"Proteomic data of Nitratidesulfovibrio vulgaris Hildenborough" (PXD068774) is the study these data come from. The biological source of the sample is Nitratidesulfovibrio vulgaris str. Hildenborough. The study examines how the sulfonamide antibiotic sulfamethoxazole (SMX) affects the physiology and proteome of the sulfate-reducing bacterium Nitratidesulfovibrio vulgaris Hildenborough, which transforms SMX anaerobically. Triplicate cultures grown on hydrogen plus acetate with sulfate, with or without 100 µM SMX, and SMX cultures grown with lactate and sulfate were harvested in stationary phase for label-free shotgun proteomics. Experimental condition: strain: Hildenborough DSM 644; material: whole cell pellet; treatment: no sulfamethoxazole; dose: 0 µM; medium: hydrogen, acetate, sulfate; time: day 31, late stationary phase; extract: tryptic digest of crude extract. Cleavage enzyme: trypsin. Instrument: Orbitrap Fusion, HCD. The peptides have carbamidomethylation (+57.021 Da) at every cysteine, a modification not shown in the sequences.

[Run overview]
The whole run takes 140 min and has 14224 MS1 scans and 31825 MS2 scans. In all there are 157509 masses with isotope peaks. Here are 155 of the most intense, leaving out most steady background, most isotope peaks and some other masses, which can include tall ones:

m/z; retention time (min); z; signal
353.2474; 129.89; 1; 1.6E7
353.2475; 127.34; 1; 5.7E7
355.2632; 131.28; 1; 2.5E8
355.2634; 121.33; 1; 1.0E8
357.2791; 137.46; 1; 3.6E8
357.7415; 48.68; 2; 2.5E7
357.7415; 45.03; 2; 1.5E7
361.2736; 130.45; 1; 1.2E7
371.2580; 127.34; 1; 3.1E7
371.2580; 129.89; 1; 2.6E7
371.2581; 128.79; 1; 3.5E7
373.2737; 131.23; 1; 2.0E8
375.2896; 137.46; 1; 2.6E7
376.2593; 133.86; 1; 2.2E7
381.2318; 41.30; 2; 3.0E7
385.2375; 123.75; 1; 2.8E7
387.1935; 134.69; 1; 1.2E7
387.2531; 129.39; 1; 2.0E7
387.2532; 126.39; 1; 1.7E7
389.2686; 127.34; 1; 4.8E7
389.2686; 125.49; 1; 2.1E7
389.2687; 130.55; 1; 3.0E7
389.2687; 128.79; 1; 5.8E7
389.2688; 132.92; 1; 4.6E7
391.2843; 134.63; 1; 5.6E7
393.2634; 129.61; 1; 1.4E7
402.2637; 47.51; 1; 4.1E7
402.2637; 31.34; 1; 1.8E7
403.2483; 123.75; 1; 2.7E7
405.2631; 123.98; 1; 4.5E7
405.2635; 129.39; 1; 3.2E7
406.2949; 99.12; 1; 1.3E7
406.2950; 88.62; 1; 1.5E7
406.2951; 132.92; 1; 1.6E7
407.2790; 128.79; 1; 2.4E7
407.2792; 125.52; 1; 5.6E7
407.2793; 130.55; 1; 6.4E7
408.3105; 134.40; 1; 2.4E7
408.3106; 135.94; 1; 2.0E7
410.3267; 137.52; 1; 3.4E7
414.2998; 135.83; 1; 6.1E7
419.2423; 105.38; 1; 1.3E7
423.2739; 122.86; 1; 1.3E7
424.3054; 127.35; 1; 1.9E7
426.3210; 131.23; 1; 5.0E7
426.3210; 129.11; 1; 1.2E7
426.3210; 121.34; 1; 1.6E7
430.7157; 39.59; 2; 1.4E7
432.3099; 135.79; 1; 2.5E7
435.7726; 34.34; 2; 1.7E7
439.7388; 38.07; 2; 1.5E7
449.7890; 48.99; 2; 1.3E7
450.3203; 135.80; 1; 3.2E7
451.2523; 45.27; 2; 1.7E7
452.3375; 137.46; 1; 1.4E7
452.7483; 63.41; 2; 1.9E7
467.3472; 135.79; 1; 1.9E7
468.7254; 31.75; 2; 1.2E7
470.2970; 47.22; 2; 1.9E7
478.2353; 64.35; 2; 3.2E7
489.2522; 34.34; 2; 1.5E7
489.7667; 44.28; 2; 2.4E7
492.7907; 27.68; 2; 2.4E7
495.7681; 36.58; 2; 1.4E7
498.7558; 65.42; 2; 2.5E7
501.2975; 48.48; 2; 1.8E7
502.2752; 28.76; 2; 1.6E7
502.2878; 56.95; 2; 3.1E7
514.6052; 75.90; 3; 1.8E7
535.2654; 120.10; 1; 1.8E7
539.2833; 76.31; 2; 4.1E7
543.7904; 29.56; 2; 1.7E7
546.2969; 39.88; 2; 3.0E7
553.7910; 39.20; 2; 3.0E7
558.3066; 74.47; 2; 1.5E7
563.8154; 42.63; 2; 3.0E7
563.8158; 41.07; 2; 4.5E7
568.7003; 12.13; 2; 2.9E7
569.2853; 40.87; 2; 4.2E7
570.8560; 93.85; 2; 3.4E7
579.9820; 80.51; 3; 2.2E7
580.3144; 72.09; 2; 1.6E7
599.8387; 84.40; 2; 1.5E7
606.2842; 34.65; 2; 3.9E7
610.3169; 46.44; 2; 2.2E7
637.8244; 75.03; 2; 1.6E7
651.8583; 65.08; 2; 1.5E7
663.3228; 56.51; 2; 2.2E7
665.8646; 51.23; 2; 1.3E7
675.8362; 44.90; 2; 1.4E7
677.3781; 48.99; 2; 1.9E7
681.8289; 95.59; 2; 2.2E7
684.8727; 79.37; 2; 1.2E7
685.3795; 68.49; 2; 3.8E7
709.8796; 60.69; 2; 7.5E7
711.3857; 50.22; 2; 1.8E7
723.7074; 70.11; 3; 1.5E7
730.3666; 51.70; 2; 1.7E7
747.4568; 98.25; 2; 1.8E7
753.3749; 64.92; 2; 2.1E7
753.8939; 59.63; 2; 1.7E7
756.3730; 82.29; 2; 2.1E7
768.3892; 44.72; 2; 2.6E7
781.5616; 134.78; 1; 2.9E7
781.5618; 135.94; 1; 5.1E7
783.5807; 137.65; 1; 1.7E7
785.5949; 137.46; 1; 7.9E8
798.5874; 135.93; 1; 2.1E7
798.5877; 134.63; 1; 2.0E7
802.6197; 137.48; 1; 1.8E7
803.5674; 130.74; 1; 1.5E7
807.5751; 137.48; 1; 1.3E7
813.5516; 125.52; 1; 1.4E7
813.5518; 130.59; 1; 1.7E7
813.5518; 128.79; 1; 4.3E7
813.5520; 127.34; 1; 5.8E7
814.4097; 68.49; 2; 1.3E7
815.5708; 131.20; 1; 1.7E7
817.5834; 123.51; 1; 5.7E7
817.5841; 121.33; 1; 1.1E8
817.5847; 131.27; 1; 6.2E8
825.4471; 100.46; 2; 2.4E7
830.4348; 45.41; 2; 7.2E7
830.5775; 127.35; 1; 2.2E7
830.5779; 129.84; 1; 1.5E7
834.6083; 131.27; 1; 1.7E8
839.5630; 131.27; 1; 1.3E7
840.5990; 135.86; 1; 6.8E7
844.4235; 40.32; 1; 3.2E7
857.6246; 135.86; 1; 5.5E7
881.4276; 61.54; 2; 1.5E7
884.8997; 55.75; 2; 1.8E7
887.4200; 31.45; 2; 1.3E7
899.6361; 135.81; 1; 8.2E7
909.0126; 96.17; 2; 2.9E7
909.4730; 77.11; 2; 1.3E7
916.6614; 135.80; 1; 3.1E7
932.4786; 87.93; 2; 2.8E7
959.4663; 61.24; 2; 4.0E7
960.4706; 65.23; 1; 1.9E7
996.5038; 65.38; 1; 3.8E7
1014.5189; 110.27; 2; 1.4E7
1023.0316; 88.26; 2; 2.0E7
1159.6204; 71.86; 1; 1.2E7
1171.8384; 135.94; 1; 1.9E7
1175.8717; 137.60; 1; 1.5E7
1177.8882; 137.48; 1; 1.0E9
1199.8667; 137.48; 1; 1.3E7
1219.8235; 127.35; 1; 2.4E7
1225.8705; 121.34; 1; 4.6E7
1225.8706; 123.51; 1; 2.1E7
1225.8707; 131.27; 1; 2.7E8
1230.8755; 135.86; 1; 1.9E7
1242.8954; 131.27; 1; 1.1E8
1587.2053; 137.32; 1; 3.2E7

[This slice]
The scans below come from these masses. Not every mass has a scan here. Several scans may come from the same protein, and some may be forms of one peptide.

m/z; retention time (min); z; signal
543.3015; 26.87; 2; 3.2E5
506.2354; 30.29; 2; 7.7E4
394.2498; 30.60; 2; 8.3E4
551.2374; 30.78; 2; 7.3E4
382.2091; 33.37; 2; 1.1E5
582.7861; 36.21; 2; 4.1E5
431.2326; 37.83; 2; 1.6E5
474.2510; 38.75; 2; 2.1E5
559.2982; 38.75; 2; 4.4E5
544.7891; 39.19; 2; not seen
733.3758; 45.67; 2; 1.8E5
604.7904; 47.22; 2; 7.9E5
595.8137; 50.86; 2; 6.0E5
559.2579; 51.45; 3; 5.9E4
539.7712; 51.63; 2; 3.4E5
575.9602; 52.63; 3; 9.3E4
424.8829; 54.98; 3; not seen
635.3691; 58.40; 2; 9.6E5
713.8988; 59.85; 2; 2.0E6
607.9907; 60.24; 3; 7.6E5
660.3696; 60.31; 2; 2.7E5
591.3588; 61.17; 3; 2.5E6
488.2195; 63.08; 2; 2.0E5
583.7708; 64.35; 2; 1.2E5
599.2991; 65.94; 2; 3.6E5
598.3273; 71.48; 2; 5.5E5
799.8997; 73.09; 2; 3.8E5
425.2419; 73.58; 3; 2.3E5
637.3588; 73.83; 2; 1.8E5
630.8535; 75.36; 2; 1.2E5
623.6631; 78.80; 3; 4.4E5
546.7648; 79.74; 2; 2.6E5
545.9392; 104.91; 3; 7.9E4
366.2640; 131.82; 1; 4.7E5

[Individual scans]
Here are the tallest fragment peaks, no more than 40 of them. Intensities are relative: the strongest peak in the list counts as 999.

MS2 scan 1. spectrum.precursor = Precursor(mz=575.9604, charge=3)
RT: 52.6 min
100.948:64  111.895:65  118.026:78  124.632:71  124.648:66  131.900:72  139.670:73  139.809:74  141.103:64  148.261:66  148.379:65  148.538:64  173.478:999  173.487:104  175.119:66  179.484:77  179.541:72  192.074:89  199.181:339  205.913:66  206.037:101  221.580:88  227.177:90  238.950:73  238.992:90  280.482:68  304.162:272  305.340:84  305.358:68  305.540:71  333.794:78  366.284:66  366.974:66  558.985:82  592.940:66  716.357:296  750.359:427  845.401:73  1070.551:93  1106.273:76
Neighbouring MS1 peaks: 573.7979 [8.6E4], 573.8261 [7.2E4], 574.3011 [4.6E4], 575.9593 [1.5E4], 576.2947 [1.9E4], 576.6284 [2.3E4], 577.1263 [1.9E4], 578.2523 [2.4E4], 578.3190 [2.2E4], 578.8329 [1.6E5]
Putative peptide: LIGEENPKEPLSDER (0.90)
Protein: RNA polymerase sigma-54 factor (rpoN, Q72BK7)
What each peak is:
175.119: y1
304.162: y2
716.357: y6
845.401: y7
1070.551: y9
750.359: y13(2+)
227.177: b2
199.181: a2

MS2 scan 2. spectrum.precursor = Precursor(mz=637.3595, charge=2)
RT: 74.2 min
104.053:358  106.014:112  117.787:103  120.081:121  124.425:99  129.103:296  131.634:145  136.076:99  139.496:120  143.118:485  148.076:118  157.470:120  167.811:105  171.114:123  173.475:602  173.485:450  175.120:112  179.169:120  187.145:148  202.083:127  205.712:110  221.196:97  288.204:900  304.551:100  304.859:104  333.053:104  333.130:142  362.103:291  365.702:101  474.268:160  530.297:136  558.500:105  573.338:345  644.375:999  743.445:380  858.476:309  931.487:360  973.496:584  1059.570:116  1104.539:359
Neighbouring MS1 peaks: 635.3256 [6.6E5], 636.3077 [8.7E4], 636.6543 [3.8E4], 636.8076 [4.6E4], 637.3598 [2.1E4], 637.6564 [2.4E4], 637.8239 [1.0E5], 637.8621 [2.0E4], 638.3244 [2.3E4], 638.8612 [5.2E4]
Putative peptide: TLKDAINETLR (0.90)
Protein: Tryptophan synthase beta chain (trpB-2, Q72EU8)
What each peak is:
175.120: y1
288.204: y2
931.487: y8
530.297: y9(2+)
187.145: a2
Another precursor seems to contribute: GLMDDVAVADIR/2 at m/z 637.82, with b2 171.114, y4 474.268, y5 573.338, y6 644.375, y7 743.445, y8 858.476, y9 973.496, y10 1104.539

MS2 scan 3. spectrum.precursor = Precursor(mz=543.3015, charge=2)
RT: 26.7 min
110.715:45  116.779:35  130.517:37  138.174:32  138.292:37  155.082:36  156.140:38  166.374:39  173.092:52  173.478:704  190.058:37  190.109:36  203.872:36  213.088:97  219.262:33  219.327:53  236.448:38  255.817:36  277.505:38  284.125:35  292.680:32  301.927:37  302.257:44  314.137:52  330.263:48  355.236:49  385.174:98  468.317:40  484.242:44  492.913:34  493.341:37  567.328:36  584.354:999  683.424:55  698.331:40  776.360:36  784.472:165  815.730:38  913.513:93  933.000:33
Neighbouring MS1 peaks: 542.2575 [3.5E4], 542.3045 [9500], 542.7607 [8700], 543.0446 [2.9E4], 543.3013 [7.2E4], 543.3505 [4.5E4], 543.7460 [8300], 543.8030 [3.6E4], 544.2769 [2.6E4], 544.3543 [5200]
Putative peptide: ATETVPLGAAR (0.90)
Protein: Glycosyl transferase, group 2 family protein (DVU_0076, Q72FY7)
What each peak is:
584.354: y6
292.680: y6(2+)
683.424: y7
784.472: y8
913.513: y9
173.092: b2
567.328: y6-NH3
155.082: b2-H2O
284.125: b3-H2O
385.174: b4-H2O
484.242: b5-H2O

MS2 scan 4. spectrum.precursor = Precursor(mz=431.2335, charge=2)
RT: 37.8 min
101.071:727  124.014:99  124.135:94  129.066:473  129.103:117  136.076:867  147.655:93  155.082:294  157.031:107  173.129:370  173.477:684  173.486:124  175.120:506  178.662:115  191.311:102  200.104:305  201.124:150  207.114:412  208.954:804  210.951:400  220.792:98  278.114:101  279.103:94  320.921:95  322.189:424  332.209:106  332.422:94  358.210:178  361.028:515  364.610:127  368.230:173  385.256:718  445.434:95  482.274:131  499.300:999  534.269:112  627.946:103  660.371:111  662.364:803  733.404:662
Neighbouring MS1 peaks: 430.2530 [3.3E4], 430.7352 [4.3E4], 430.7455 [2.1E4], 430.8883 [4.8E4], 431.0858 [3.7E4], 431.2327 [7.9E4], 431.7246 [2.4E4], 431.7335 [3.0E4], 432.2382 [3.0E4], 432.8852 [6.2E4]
Putative peptide: GAAYNPLR (0.95)
Protein: Malate synthase G (glcB, Q72E78)
What each peak is:
175.120: y1
385.256: y3
499.300: y4
662.364: y5
733.404: y6
129.066: b2
200.104: b3
368.230: y3-NH3
482.274: y4-NH3
101.071: a2
278.114: int(YN)
136.076: Y immonium

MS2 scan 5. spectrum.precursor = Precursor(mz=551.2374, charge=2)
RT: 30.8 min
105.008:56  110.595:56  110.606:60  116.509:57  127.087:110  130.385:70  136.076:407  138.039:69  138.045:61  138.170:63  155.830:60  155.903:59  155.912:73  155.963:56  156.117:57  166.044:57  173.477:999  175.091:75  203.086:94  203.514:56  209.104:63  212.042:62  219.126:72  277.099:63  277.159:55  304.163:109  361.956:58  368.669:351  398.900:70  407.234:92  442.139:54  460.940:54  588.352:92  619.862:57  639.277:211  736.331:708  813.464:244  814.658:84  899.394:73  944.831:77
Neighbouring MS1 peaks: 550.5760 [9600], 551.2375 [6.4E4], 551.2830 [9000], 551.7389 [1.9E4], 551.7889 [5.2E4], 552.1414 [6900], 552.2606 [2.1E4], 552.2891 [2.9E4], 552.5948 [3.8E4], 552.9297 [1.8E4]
Putative peptide: AMYPGYDER (0.99)
Protein: Glycosyl transferase, group 2 family protein (DVU_0076, Q72FY7)
What each peak is:
304.163: y2
639.277: y5
736.331: y6
368.669: y6(2+)
899.394: y7
203.086: b2
175.091: a2
136.076: Y immonium

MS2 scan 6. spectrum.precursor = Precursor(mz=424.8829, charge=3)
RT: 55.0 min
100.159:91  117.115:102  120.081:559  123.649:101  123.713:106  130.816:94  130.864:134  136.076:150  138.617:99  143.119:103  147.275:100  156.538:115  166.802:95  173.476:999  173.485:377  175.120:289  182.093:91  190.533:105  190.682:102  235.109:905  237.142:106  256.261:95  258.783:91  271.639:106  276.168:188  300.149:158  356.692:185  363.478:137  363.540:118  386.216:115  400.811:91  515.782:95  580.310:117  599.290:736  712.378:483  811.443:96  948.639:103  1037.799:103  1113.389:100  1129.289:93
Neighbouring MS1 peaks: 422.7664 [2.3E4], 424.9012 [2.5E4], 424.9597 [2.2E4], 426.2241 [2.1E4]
Putative peptide: DFQAVIGHETR (0.99)
Protein: Tryptophan synthase beta chain (trpB-2, Q72EU8)
What each peak is:
175.120: y1
276.168: y2
271.639: y4(2+)
599.290: y5
300.149: y5(2+)
712.378: y6
356.692: y6(2+)
811.443: y7
235.109: a2
120.081: F immonium

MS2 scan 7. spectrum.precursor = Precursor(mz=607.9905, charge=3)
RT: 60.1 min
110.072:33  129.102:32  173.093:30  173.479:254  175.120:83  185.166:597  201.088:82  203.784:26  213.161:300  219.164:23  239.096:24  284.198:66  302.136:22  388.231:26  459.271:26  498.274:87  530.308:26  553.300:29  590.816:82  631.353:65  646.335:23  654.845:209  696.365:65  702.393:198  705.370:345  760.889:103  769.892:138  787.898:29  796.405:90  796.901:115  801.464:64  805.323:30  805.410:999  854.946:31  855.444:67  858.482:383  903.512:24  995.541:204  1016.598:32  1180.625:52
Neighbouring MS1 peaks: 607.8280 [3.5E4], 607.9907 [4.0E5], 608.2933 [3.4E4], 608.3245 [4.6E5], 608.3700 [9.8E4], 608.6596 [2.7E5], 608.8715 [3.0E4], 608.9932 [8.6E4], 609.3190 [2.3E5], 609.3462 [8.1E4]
Putative peptide: LVAETGAGQHGVATAAAAAR (0.99)
Protein: Tryptophan synthase beta chain (trpB-2, Q72EU8)
What each peak is:
175.120: y1
388.231: y4
459.271: y5
530.308: y6
631.353: y7
702.393: y8
801.464: y9
858.482: y10
995.541: y11
498.274: y11(2+)
1180.625: y13
590.816: y13(2+)
654.845: y15(2+)
705.370: y16(2+)
769.892: y17(2+)
805.410: y18(2+)
854.946: y19(2+)
213.161: b2
284.198: b3
646.335: y15-NH3(2+)
696.365: y16-H2O(2+)
760.889: y17-H2O(2+)
796.405: y18-H2O(2+)
796.901: y18-NH3(2+)
553.300: b6-H2O
185.166: a2
173.093: int(AT)
201.088: int(AE)
302.136: int(AET)
110.072: H immonium

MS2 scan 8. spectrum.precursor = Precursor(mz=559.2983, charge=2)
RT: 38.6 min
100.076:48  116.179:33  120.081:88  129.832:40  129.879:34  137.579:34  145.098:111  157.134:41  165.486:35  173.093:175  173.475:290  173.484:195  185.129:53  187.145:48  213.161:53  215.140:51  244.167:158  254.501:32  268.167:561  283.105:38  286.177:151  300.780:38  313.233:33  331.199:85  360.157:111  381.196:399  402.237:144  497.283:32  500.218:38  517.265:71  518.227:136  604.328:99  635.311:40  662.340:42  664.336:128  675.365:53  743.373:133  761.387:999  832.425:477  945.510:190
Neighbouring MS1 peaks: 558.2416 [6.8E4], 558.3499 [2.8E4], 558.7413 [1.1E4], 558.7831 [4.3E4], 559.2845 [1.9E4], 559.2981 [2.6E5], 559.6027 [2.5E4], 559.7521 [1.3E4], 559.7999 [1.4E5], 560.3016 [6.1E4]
Putative peptide: ATIAPFDASPK (0.99)
Protein: Glycosyl transferase, group 2 family protein (DVU_0076, Q72FY7)
What each peak is:
244.167: y2
331.199: y3
402.237: y4
517.265: y5
664.336: y6
761.387: y7
381.196: y7(2+)
832.425: y8
945.510: y9
173.093: b2
286.177: b3
743.373: y7-H2O
268.167: b3-H2O
145.098: a2
157.134: int(IA-CO)
185.129: int(IA)
187.145: int(TI-CO)
215.140: int(TI)
360.157: int(PFD)
518.227: int(PFDAS)
120.081: F immonium

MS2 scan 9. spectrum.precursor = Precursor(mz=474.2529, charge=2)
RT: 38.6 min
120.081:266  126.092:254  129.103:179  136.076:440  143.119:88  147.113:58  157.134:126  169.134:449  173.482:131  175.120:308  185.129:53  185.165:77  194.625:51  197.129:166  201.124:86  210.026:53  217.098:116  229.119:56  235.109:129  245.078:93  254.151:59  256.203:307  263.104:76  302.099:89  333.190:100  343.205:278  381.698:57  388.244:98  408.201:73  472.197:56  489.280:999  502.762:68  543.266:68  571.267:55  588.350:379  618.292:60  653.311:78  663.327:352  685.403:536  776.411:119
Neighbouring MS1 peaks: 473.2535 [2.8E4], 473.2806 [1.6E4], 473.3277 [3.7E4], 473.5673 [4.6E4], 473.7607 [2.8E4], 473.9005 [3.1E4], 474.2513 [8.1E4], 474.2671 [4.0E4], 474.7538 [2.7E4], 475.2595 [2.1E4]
Putative peptide: FDPVGVASR (0.95)
Protein: RNA polymerase sigma-54 factor (rpoN, Q72BK7)
What each peak is:
175.120: y1
333.190: y3
489.280: y5
588.350: y6
685.403: y7
343.205: y7(2+)
263.104: b2
235.109: a2
169.134: int(PV-CO)
197.129: int(PV)
254.151: int(PVG)
120.081: F immonium

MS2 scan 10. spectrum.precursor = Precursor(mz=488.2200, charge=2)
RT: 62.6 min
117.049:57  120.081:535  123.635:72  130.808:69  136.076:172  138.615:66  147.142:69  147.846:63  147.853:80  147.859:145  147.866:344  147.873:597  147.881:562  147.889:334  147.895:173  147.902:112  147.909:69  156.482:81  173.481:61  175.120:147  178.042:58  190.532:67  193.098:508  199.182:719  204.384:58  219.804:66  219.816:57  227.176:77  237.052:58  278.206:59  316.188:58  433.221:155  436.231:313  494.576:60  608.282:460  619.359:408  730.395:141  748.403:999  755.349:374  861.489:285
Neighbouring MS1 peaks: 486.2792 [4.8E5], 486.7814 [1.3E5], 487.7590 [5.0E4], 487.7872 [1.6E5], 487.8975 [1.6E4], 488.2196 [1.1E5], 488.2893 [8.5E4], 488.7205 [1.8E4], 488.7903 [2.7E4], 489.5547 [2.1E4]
Putative peptide: GYFGDFGGR (0.99)
Protein: Tryptophan synthase beta chain (trpB-2, Q72EU8)
What each peak is:
175.120: y1
436.231: y4
608.282: y6
755.349: y7
193.098: a2
120.081: F immonium
136.076: Y immonium

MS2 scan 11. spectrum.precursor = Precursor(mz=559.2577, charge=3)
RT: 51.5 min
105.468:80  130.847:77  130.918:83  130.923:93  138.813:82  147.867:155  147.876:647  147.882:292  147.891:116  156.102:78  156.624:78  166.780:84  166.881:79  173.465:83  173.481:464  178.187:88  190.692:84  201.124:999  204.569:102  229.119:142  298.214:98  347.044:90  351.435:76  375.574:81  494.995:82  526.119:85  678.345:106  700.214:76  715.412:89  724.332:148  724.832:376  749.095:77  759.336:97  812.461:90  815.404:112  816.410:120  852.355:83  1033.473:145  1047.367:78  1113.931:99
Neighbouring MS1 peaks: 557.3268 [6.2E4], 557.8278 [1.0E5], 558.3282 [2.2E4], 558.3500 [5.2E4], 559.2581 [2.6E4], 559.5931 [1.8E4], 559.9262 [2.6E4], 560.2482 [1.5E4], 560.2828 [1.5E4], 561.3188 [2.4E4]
Putative peptide: DIADDISMHESTVSR (0.90)
Protein: RNA polymerase sigma-54 factor (rpoN, Q72BK7)
What each peak is:
678.345: y6
815.404: y7
1033.473: y9
724.332: y13(2+)
229.119: b2
201.124: a2

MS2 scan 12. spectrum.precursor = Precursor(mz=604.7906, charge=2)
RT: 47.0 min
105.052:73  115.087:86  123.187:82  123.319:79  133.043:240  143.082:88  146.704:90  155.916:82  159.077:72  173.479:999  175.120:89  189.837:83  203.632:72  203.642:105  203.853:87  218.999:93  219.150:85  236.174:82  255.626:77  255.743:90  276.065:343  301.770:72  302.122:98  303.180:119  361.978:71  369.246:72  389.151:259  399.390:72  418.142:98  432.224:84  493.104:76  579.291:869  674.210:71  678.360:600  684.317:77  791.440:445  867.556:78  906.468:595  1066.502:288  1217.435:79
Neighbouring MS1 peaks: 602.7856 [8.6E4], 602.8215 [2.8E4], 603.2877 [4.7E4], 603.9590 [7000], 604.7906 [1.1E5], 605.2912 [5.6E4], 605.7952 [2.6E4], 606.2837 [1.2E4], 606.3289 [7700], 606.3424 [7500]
Putative peptide: AACDLVFEGAR (0.99)
Protein: Malate synthase G (glcB, Q72E78)
What each peak is:
175.120: y1
303.180: y3
432.224: y4
579.291: y5
678.360: y6
791.440: y7
906.468: y8
1066.502: y9
143.082: b2
418.142: b4
115.087: a2
276.065: int(CD)
389.151: int(CDL)
133.043: C(cam) immonium

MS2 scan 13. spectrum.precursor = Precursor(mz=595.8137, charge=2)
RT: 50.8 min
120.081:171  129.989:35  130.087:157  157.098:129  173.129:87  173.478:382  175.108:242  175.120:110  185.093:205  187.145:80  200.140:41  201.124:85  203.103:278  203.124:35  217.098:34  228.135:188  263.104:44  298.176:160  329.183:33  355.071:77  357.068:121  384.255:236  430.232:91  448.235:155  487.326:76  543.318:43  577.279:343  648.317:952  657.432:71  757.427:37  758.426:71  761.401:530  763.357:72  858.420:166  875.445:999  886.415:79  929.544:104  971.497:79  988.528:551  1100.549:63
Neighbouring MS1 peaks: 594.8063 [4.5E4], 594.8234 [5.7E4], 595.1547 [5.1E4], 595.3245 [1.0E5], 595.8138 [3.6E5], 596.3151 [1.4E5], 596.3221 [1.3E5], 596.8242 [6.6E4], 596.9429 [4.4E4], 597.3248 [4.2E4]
Putative peptide: TTLNLAECIR (0.99)
Protein: Malate synthase G (glcB, Q72E78)
What each peak is:
175.120: y1
448.235: y3
577.279: y4
648.317: y5
761.401: y6
875.445: y7
988.528: y8
203.103: b2
430.232: b4
543.318: b5
858.420: y7-NH3
971.497: y8-NH3
185.093: b2-H2O
298.176: b3-H2O
175.108: a2
200.140: int(LN-CO)
228.135: int(LN)
329.183: int(TLN)

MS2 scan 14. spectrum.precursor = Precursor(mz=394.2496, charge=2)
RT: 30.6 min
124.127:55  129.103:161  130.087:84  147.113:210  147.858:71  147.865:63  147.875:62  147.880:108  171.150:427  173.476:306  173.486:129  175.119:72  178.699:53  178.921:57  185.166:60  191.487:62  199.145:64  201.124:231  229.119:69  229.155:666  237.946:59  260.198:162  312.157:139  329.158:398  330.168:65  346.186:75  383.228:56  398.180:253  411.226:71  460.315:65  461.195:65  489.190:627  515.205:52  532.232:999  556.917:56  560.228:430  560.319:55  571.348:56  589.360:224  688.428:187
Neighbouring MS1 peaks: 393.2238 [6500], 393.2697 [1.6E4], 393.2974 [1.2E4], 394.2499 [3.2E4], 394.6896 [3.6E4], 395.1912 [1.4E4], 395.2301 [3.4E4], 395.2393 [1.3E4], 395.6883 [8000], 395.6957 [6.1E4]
Putative peptide: VVESIIK (0.99)
Protein: RNA polymerase sigma-54 factor (rpoN, Q72BK7)
What each peak is:
147.113: y1
260.198: y2
460.315: y4
589.360: y5
688.428: y6
199.145: b2
129.103: y1-H2O
130.087: y1-NH3
571.348: y5-H2O
171.150: a2
312.157: int(ESI-H2O)
330.168: int(ESI)

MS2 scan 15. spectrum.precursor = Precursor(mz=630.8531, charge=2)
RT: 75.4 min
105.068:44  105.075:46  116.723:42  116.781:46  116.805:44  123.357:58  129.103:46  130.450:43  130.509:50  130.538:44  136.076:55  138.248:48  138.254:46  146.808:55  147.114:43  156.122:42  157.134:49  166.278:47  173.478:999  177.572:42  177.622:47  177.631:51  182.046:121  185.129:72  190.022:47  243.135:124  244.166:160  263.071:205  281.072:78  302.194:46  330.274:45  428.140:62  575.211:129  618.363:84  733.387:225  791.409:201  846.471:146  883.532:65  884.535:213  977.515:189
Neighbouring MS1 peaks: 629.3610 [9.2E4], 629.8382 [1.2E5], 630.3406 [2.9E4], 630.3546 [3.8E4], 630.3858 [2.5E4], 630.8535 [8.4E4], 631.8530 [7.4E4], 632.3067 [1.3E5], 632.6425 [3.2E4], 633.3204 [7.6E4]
Putative peptide: ALVMLDASALTR (0.90)
Protein: Cytidine 5'monophosphate N-acetylneuraminic acid synthetase, putative/polysaccharide biosynthesis protein (DVU_0351, Q72F63)
What each peak is:
618.363: y6
733.387: y7
846.471: y8
977.515: y9
185.129: b2
157.134: a2

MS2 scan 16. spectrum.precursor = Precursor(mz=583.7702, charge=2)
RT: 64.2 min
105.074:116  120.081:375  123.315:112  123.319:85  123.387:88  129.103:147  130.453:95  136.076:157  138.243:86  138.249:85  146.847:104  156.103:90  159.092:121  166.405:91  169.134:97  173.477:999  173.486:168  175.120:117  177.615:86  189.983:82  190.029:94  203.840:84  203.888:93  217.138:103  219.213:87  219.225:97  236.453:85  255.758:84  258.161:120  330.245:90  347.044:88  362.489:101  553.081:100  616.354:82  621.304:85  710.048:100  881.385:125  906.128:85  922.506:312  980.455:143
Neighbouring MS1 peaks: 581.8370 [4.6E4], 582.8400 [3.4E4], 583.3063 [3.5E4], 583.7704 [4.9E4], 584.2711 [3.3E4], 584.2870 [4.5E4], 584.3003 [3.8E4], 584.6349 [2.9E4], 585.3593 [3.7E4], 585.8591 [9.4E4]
Putative peptide: WVEMGIGCSK (0.80)
Protein: Malate synthase G (glcB, Q72E78), if the peptide is right
What each peak is:
621.304: y6
881.385: y8
980.455: y9
129.103: y1-H2O
258.161: a2
159.092: W immonium

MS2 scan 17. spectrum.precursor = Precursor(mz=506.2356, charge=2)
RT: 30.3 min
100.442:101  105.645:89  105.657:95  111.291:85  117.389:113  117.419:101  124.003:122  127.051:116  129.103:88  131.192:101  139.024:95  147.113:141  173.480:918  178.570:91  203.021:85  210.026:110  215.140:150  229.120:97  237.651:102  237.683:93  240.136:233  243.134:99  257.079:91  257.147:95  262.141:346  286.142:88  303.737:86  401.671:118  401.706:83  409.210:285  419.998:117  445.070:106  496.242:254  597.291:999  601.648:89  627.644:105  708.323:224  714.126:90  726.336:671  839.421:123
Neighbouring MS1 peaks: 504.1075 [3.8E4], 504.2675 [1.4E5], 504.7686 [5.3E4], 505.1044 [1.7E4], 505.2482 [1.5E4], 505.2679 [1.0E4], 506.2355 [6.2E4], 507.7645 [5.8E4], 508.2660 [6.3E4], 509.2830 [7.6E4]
Putative peptide: GDLETSFDK (0.99)
Protein: Malate synthase G (glcB, Q72E78)
What each peak is:
147.113: y1
262.141: y2
409.210: y3
496.242: y4
597.291: y5
726.336: y6
839.421: y7
286.142: b3
129.103: y1-H2O
708.323: y6-H2O
215.140: int(LE-CO)
229.120: int(DL)
243.134: int(LE)

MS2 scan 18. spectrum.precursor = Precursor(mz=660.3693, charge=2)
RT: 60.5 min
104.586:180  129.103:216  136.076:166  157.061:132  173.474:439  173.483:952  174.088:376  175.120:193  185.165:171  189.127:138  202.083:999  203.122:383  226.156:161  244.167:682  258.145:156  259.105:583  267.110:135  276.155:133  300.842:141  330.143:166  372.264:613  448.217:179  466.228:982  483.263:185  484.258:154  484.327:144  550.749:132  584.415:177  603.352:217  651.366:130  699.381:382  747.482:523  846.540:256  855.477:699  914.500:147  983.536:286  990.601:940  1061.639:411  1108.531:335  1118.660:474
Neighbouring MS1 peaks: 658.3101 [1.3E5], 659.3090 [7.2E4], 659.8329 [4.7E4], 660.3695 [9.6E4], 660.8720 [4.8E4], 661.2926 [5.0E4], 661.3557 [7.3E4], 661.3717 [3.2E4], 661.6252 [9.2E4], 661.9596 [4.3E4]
Putative peptide: NSGAGSVYIVKPK (0.99)
Protein: Malate synthase G (glcB, Q72E78)
What each peak is:
244.167: y2
372.264: y3
584.415: y5
747.482: y6
846.540: y7
990.601: y9
1061.639: y10
1118.660: y11
603.352: y12(2+)
202.083: b2
259.105: b3
330.143: b4
129.103: y1-H2O
226.156: y2-H2O
174.088: a2
651.366: precursor-H2O(2+)
136.076: Y immonium

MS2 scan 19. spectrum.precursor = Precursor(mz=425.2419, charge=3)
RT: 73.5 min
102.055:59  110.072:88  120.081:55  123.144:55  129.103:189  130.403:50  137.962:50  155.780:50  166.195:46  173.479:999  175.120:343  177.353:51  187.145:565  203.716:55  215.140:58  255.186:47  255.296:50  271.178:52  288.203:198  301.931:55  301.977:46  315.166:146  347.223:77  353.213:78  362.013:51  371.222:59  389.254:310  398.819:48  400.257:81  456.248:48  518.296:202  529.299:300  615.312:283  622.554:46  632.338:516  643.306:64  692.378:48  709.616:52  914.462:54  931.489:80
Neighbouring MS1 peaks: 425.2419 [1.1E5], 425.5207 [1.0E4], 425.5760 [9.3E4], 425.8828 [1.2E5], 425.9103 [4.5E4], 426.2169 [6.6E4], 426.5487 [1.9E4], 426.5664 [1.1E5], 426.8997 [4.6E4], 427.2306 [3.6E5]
Same neutral mass as scan 2, at another charge. The peaks in common include that scan's y1, y2 and y8.
Putative peptide: TLKDAINETLR (0.99)
Protein: Tryptophan synthase beta chain (trpB-2, Q72EU8)
What each peak is:
175.120: y1
288.203: y2
389.254: y3
518.296: y4
632.338: y5
931.489: y8
215.140: b2
529.299: b5
271.178: y2-NH3
615.312: y5-NH3
914.462: y8-NH3
187.145: a2
315.166: int(KDA)
102.055: E immonium

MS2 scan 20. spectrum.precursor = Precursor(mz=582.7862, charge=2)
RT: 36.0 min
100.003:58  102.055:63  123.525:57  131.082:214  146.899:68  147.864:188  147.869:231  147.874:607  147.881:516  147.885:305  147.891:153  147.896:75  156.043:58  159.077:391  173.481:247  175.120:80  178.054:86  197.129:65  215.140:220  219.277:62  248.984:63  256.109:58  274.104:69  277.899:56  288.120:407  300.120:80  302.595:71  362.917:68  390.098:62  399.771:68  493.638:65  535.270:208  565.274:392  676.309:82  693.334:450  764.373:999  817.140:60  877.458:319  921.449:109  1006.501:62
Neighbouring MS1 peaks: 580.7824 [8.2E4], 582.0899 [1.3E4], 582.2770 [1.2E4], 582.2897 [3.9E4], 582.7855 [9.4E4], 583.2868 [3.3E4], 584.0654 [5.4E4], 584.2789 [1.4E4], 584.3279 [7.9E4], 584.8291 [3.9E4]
Putative peptide: SAEIAQGFGER (0.99)
Protein: Glycosyl transferase, group 2 family protein (DVU_0076, Q72FY7)
What each peak is:
175.120: y1
565.274: y5
693.334: y6
764.373: y7
877.458: y8
1006.501: y9
159.077: b2
288.120: b3
676.309: y6-NH3
131.082: a2
102.055: E immonium

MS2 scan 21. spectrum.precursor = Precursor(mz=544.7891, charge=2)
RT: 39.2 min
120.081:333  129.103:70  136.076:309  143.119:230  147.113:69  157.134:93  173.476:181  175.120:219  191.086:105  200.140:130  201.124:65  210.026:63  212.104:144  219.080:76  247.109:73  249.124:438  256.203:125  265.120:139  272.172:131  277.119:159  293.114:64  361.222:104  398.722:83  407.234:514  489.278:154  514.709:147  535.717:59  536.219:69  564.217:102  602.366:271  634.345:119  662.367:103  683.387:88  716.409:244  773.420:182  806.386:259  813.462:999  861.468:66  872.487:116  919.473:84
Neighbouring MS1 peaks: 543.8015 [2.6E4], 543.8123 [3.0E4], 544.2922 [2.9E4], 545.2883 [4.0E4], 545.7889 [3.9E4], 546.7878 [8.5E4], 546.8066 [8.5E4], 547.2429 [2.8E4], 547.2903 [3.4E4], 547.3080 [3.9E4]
Putative peptide: YELTGPPVGR (0.90)
Protein: Malate synthase G (glcB, Q72E78)
What each peak is:
175.120: y1
683.387: y7
293.114: b2
265.120: a2
136.076: Y immonium

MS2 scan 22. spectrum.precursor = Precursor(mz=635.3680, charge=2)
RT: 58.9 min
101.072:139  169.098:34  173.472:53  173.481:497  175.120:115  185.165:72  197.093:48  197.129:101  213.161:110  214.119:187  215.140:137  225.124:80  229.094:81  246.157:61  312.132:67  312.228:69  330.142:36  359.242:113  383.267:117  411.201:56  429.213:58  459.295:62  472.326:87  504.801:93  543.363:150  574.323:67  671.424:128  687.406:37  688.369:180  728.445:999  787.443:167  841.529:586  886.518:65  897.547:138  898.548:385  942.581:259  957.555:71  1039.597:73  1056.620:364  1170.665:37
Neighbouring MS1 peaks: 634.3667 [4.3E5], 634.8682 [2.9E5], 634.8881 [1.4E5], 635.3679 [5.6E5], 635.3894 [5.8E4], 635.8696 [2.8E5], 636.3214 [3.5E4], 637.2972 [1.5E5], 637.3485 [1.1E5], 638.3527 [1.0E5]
Putative peptide: VNNTLGQALLAR (0.99)
Protein: Tryptophan synthase beta chain (trpB-2, Q72EU8)
What each peak is:
175.120: y1
246.157: y2
359.242: y3
472.326: y4
543.363: y5
671.424: y6
728.445: y7
841.529: y8
942.581: y9
1056.620: y10
1170.665: y11
214.119: b2
429.213: b4
1039.597: y10-NH3
197.093: b2-NH3
411.201: b4-H2O
197.129: int(TL-H2O)
215.140: int(TL)
229.094: int(NN)
312.132: int(NNT-H2O)
330.142: int(NNT)
101.072: Q immonium

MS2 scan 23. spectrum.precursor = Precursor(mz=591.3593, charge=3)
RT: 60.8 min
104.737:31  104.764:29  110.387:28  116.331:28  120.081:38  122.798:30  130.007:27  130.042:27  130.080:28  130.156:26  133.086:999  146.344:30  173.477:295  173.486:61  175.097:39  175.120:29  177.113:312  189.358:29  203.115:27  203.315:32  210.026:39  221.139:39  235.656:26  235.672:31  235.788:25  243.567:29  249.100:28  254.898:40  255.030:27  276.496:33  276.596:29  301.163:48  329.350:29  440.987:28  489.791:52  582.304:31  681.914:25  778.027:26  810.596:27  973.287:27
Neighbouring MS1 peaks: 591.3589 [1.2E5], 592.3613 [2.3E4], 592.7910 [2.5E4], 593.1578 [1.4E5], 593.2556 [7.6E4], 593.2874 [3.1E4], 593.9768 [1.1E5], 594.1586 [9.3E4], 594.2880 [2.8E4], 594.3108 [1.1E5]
Putative peptide: unidentified

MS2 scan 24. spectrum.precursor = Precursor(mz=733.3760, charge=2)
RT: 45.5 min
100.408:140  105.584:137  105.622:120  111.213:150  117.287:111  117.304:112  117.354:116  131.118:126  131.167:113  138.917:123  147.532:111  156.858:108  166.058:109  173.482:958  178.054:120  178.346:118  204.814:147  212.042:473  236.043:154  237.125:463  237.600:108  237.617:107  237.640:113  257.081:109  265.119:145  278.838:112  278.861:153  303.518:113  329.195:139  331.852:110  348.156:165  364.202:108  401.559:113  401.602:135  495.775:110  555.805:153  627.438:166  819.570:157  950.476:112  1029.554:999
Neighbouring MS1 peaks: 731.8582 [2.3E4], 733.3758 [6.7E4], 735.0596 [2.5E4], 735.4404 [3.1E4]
Putative peptide: TYTAPGGAAYALPGR (0.60)
Protein: Malate synthase G (glcB, Q72E78), if the peptide is right
What each peak is:
329.195: y3
1029.554: y11
265.119: b2
348.156: b3-H2O
237.125: a2

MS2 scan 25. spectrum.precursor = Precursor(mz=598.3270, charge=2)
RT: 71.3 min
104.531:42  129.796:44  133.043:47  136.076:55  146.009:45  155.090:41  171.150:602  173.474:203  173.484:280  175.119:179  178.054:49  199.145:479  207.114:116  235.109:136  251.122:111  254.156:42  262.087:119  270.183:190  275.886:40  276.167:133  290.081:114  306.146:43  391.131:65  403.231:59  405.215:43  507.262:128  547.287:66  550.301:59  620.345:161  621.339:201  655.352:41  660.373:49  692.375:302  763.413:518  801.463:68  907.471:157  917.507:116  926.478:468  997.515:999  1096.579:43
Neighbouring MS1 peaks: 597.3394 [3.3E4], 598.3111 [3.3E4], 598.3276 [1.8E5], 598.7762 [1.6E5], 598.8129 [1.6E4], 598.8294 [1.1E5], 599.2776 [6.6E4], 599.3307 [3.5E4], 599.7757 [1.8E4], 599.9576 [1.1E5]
Putative peptide: VVAYAAAFLDR (0.99)
Protein: Malate synthase G (glcB, Q72E78)
What each peak is:
175.119: y1
403.231: y3
550.301: y4
621.339: y5
692.375: y6
763.413: y7
926.478: y8
997.515: y9
1096.579: y10
199.145: b2
270.183: b3
171.150: a2
207.114: int(AY-CO)
235.109: int(AY)
306.146: int(AYA)
405.215: int(VAYA)
136.076: Y immonium
Another precursor seems to contribute: CETWLSCLK/2 at m/z 598.78, with b2 290.081, b3 391.131, y4 507.262, y5 620.345, y7 907.471

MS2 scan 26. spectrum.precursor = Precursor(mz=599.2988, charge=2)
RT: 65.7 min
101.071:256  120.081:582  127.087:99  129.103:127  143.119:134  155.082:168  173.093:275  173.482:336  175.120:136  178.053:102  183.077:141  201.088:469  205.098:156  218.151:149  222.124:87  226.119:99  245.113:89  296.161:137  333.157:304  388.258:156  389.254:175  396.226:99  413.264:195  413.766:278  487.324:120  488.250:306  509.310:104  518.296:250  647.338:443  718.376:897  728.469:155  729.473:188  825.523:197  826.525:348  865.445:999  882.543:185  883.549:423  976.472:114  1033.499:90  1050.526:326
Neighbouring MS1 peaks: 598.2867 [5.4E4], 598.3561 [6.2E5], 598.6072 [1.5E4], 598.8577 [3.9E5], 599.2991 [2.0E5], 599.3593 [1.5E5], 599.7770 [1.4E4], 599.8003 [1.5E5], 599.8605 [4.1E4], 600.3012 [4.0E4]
Putative peptide: FGQFAEETLR (0.99)
Protein: Glycosyl transferase, group 2 family protein (DVU_0076, Q72FY7)
What each peak is:
175.120: y1
389.254: y3
518.296: y4
647.338: y5
718.376: y6
865.445: y7
1050.526: y9
205.098: b2
333.157: b3
976.472: y8-NH3
488.250: y8-H2O(2+)
1033.499: y9-NH3
101.071: Q immonium
120.081: F immonium
Another precursor seems to contribute: EALGPGAIVAVAK/2 at m/z 598.36, with b2 201.088, y2 218.151, y4 388.258, y5 487.324, y8 728.469, y9 825.523, y10 882.543

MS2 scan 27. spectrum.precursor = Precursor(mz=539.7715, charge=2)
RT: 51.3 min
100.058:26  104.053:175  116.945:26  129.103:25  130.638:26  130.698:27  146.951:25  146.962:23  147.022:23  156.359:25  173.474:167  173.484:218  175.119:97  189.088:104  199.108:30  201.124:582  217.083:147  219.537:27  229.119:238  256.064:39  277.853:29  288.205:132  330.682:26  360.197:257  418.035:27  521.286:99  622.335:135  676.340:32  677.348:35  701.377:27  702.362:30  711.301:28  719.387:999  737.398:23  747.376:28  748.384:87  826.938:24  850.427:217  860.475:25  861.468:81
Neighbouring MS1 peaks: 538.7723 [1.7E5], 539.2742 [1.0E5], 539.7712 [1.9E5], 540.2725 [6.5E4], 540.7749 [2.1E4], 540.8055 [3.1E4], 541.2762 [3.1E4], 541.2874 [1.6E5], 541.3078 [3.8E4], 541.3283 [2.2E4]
Putative peptide: DIMPTQAFR (0.99)
Protein: Tryptophan synthase beta chain (trpB-2, Q72EU8)
What each peak is:
175.119: y1
521.286: y4
622.335: y5
719.387: y6
360.197: y6(2+)
850.427: y7
229.119: b2
701.377: y6-H2O
702.362: y6-NH3
201.124: a2
199.108: int(PT)
104.053: M immonium

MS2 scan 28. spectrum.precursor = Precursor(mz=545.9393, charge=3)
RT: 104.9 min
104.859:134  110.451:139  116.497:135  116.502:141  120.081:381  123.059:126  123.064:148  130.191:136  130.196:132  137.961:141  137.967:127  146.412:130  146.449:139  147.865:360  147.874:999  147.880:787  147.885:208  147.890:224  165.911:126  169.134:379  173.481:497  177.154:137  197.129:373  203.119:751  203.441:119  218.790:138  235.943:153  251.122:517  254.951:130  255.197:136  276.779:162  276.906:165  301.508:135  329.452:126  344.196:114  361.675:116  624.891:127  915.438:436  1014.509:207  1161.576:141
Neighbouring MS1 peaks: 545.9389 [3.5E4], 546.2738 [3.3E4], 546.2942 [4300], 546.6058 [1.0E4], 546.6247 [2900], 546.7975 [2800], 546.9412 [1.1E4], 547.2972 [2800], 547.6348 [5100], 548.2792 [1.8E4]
Putative peptide: FMPVFVTENMVGHK (0.60)
Protein: Small ribosomal subunit protein uS19 (rpsS, Q72CH6), if the peptide is right
What each peak is:
915.438: y8
1014.509: y9
1161.576: y10
251.122: a2
120.081: F immonium

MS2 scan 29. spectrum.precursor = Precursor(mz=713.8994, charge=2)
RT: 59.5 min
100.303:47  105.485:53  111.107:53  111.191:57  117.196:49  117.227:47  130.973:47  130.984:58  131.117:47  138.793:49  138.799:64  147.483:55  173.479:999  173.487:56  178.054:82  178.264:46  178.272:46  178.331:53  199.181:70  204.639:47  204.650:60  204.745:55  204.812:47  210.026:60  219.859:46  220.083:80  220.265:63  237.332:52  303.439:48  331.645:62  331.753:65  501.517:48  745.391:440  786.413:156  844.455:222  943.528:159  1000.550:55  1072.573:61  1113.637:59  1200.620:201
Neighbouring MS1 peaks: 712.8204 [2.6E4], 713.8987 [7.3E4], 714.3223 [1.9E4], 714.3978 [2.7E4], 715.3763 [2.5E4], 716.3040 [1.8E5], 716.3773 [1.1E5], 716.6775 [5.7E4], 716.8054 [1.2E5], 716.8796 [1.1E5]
Putative peptide: LLGAEVVPVESGTR (0.90)
Protein: Tryptophan synthase beta chain (trpB-2, Q72EU8)
What each peak is:
745.391: y7
844.455: y8
943.528: y9
1072.573: y10
1200.620: y12
199.181: a2

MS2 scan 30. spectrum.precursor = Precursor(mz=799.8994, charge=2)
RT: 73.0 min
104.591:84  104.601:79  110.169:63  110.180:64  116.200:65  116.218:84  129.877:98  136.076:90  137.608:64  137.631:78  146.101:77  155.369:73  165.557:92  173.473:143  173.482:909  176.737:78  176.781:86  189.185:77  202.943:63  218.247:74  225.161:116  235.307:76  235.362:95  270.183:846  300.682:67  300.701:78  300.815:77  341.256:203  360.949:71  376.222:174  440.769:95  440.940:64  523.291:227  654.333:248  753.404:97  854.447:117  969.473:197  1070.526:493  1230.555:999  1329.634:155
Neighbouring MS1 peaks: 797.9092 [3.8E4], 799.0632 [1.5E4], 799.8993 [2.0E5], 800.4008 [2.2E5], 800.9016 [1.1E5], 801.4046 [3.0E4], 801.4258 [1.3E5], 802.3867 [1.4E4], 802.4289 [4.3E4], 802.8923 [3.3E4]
Putative peptide: VGLVCTDTVMFTGAK (0.99)
Protein: Glycosyl transferase, group 2 family protein (DVU_0076, Q72FY7)
What each peak is:
376.222: y4
523.291: y5
654.333: y6
753.404: y7
854.447: y8
969.473: y9
1070.526: y10
1230.555: y11
1329.634: y12
270.183: b3

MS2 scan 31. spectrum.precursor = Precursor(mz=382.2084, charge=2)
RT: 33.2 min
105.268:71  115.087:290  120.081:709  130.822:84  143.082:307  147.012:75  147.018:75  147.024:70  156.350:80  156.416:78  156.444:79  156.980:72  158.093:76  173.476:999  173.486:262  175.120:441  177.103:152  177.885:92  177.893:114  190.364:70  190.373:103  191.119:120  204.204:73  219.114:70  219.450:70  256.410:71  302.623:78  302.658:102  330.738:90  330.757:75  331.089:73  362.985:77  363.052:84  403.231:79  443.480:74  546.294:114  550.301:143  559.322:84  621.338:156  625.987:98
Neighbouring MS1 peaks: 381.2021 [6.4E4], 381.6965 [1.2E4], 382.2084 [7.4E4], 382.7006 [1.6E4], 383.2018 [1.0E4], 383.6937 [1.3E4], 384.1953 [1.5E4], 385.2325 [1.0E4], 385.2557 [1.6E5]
Compared with scan 25, the neutral mass is about 432.24 Da lighter. Recurring here: scan 25's y1, y3, y4 and y5.
Putative peptide: AAAFLDR (0.95)
Protein: Malate synthase G (glcB, Q72E78)
What each peak is:
175.120: y1
403.231: y3
550.301: y4
621.338: y5
143.082: b2
158.093: y1-NH3
302.658: y5-NH3(2+)
115.087: a2
120.081: F immonium

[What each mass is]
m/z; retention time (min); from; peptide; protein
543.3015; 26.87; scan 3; ATETVPLGAAR; Glycosyl transferase, group 2 family protein (Q72FY7)
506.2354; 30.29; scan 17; GDLETSFDK; glcB
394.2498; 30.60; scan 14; VVESIIK; rpoN
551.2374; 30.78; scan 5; AMYPGYDER; Glycosyl transferase, group 2 family protein (Q72FY7)
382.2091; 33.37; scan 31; AAAFLDR; glcB
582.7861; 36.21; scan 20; SAEIAQGFGER; Glycosyl transferase, group 2 family protein (Q72FY7)
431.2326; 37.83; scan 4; GAAYNPLR; glcB
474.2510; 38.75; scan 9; FDPVGVASR; rpoN
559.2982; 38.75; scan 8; ATIAPFDASPK; Glycosyl transferase, group 2 family protein (Q72FY7)
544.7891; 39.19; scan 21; YELTGPPVGR; glcB
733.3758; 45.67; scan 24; TYTAPGGAAYALPGR (uncertain); glcB, if the peptide is right
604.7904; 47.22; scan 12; AACDLVFEGAR; glcB
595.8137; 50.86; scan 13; TTLNLAECIR; glcB
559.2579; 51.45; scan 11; DIADDISMHESTVSR; rpoN
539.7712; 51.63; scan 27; DIMPTQAFR; trpB-2
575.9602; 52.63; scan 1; LIGEENPKEPLSDER; rpoN
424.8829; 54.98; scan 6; DFQAVIGHETR; trpB-2
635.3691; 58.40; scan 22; VNNTLGQALLAR; trpB-2
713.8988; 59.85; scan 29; LLGAEVVPVESGTR; trpB-2
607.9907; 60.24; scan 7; LVAETGAGQHGVATAAAAAR; trpB-2
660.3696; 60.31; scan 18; NSGAGSVYIVKPK; glcB
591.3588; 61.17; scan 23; unknown; -
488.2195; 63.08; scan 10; GYFGDFGGR; trpB-2
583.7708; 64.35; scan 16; WVEMGIGCSK (uncertain); glcB, if the peptide is right
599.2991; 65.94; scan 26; FGQFAEETLR; Glycosyl transferase, group 2 family protein (Q72FY7)
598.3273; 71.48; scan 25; VVAYAAAFLDR; glcB
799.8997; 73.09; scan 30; VGLVCTDTVMFTGAK; Glycosyl transferase, group 2 family protein (Q72FY7)
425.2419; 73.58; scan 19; TLKDAINETLR; trpB-2
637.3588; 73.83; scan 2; TLKDAINETLR; trpB-2
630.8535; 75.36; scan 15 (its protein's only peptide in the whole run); ALVMLDASALTR; Cytidine 5'monophosphate N-acetylneuraminic acid synthetase, putative/polysaccharide biosynthesis protein (Q72F63) (rests on one peptide)
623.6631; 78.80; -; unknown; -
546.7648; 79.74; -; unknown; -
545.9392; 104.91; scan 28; FMPVFVTENMVGHK (uncertain); rpsS, if the peptide is right
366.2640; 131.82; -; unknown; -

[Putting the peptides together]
- Scans 1, 9, 11 and 14: 4 peptides of RNA polymerase sigma-54 factor (rpoN, Q72BK7). These scans cover residues 186-194, 341-347, 367-381 and 425-439 of its 476 residues.
- Scans 2, 6, 7, 10, 19, 22, 27 and 29: 7 peptides of Tryptophan synthase beta chain (trpB-2, Q72EU8). These scans cover residues 4-12, 31-39, 85-96, 103-122, 148-172 and 200-210 of its 395 residues.
- Scans 3, 5, 8, 20, 26 and 30: 6 peptides of Glycosyl transferase, group 2 family protein (DVU_0076, Q72FY7). These scans cover residues 70-80, 86-96, 135-149, 238-247, 254-262 and 293-303 of its 334 residues.
- Scans 4, 12, 13, 17, 18, 21, 25 and 31: 8 peptides of Malate synthase G (glcB, Q72E78). These scans cover residues 157-164, 168-178, 193-202, 301-309, 388-400, 439-448 and 695-705 of its 729 residues. Scans 16 and 24 may belong here too.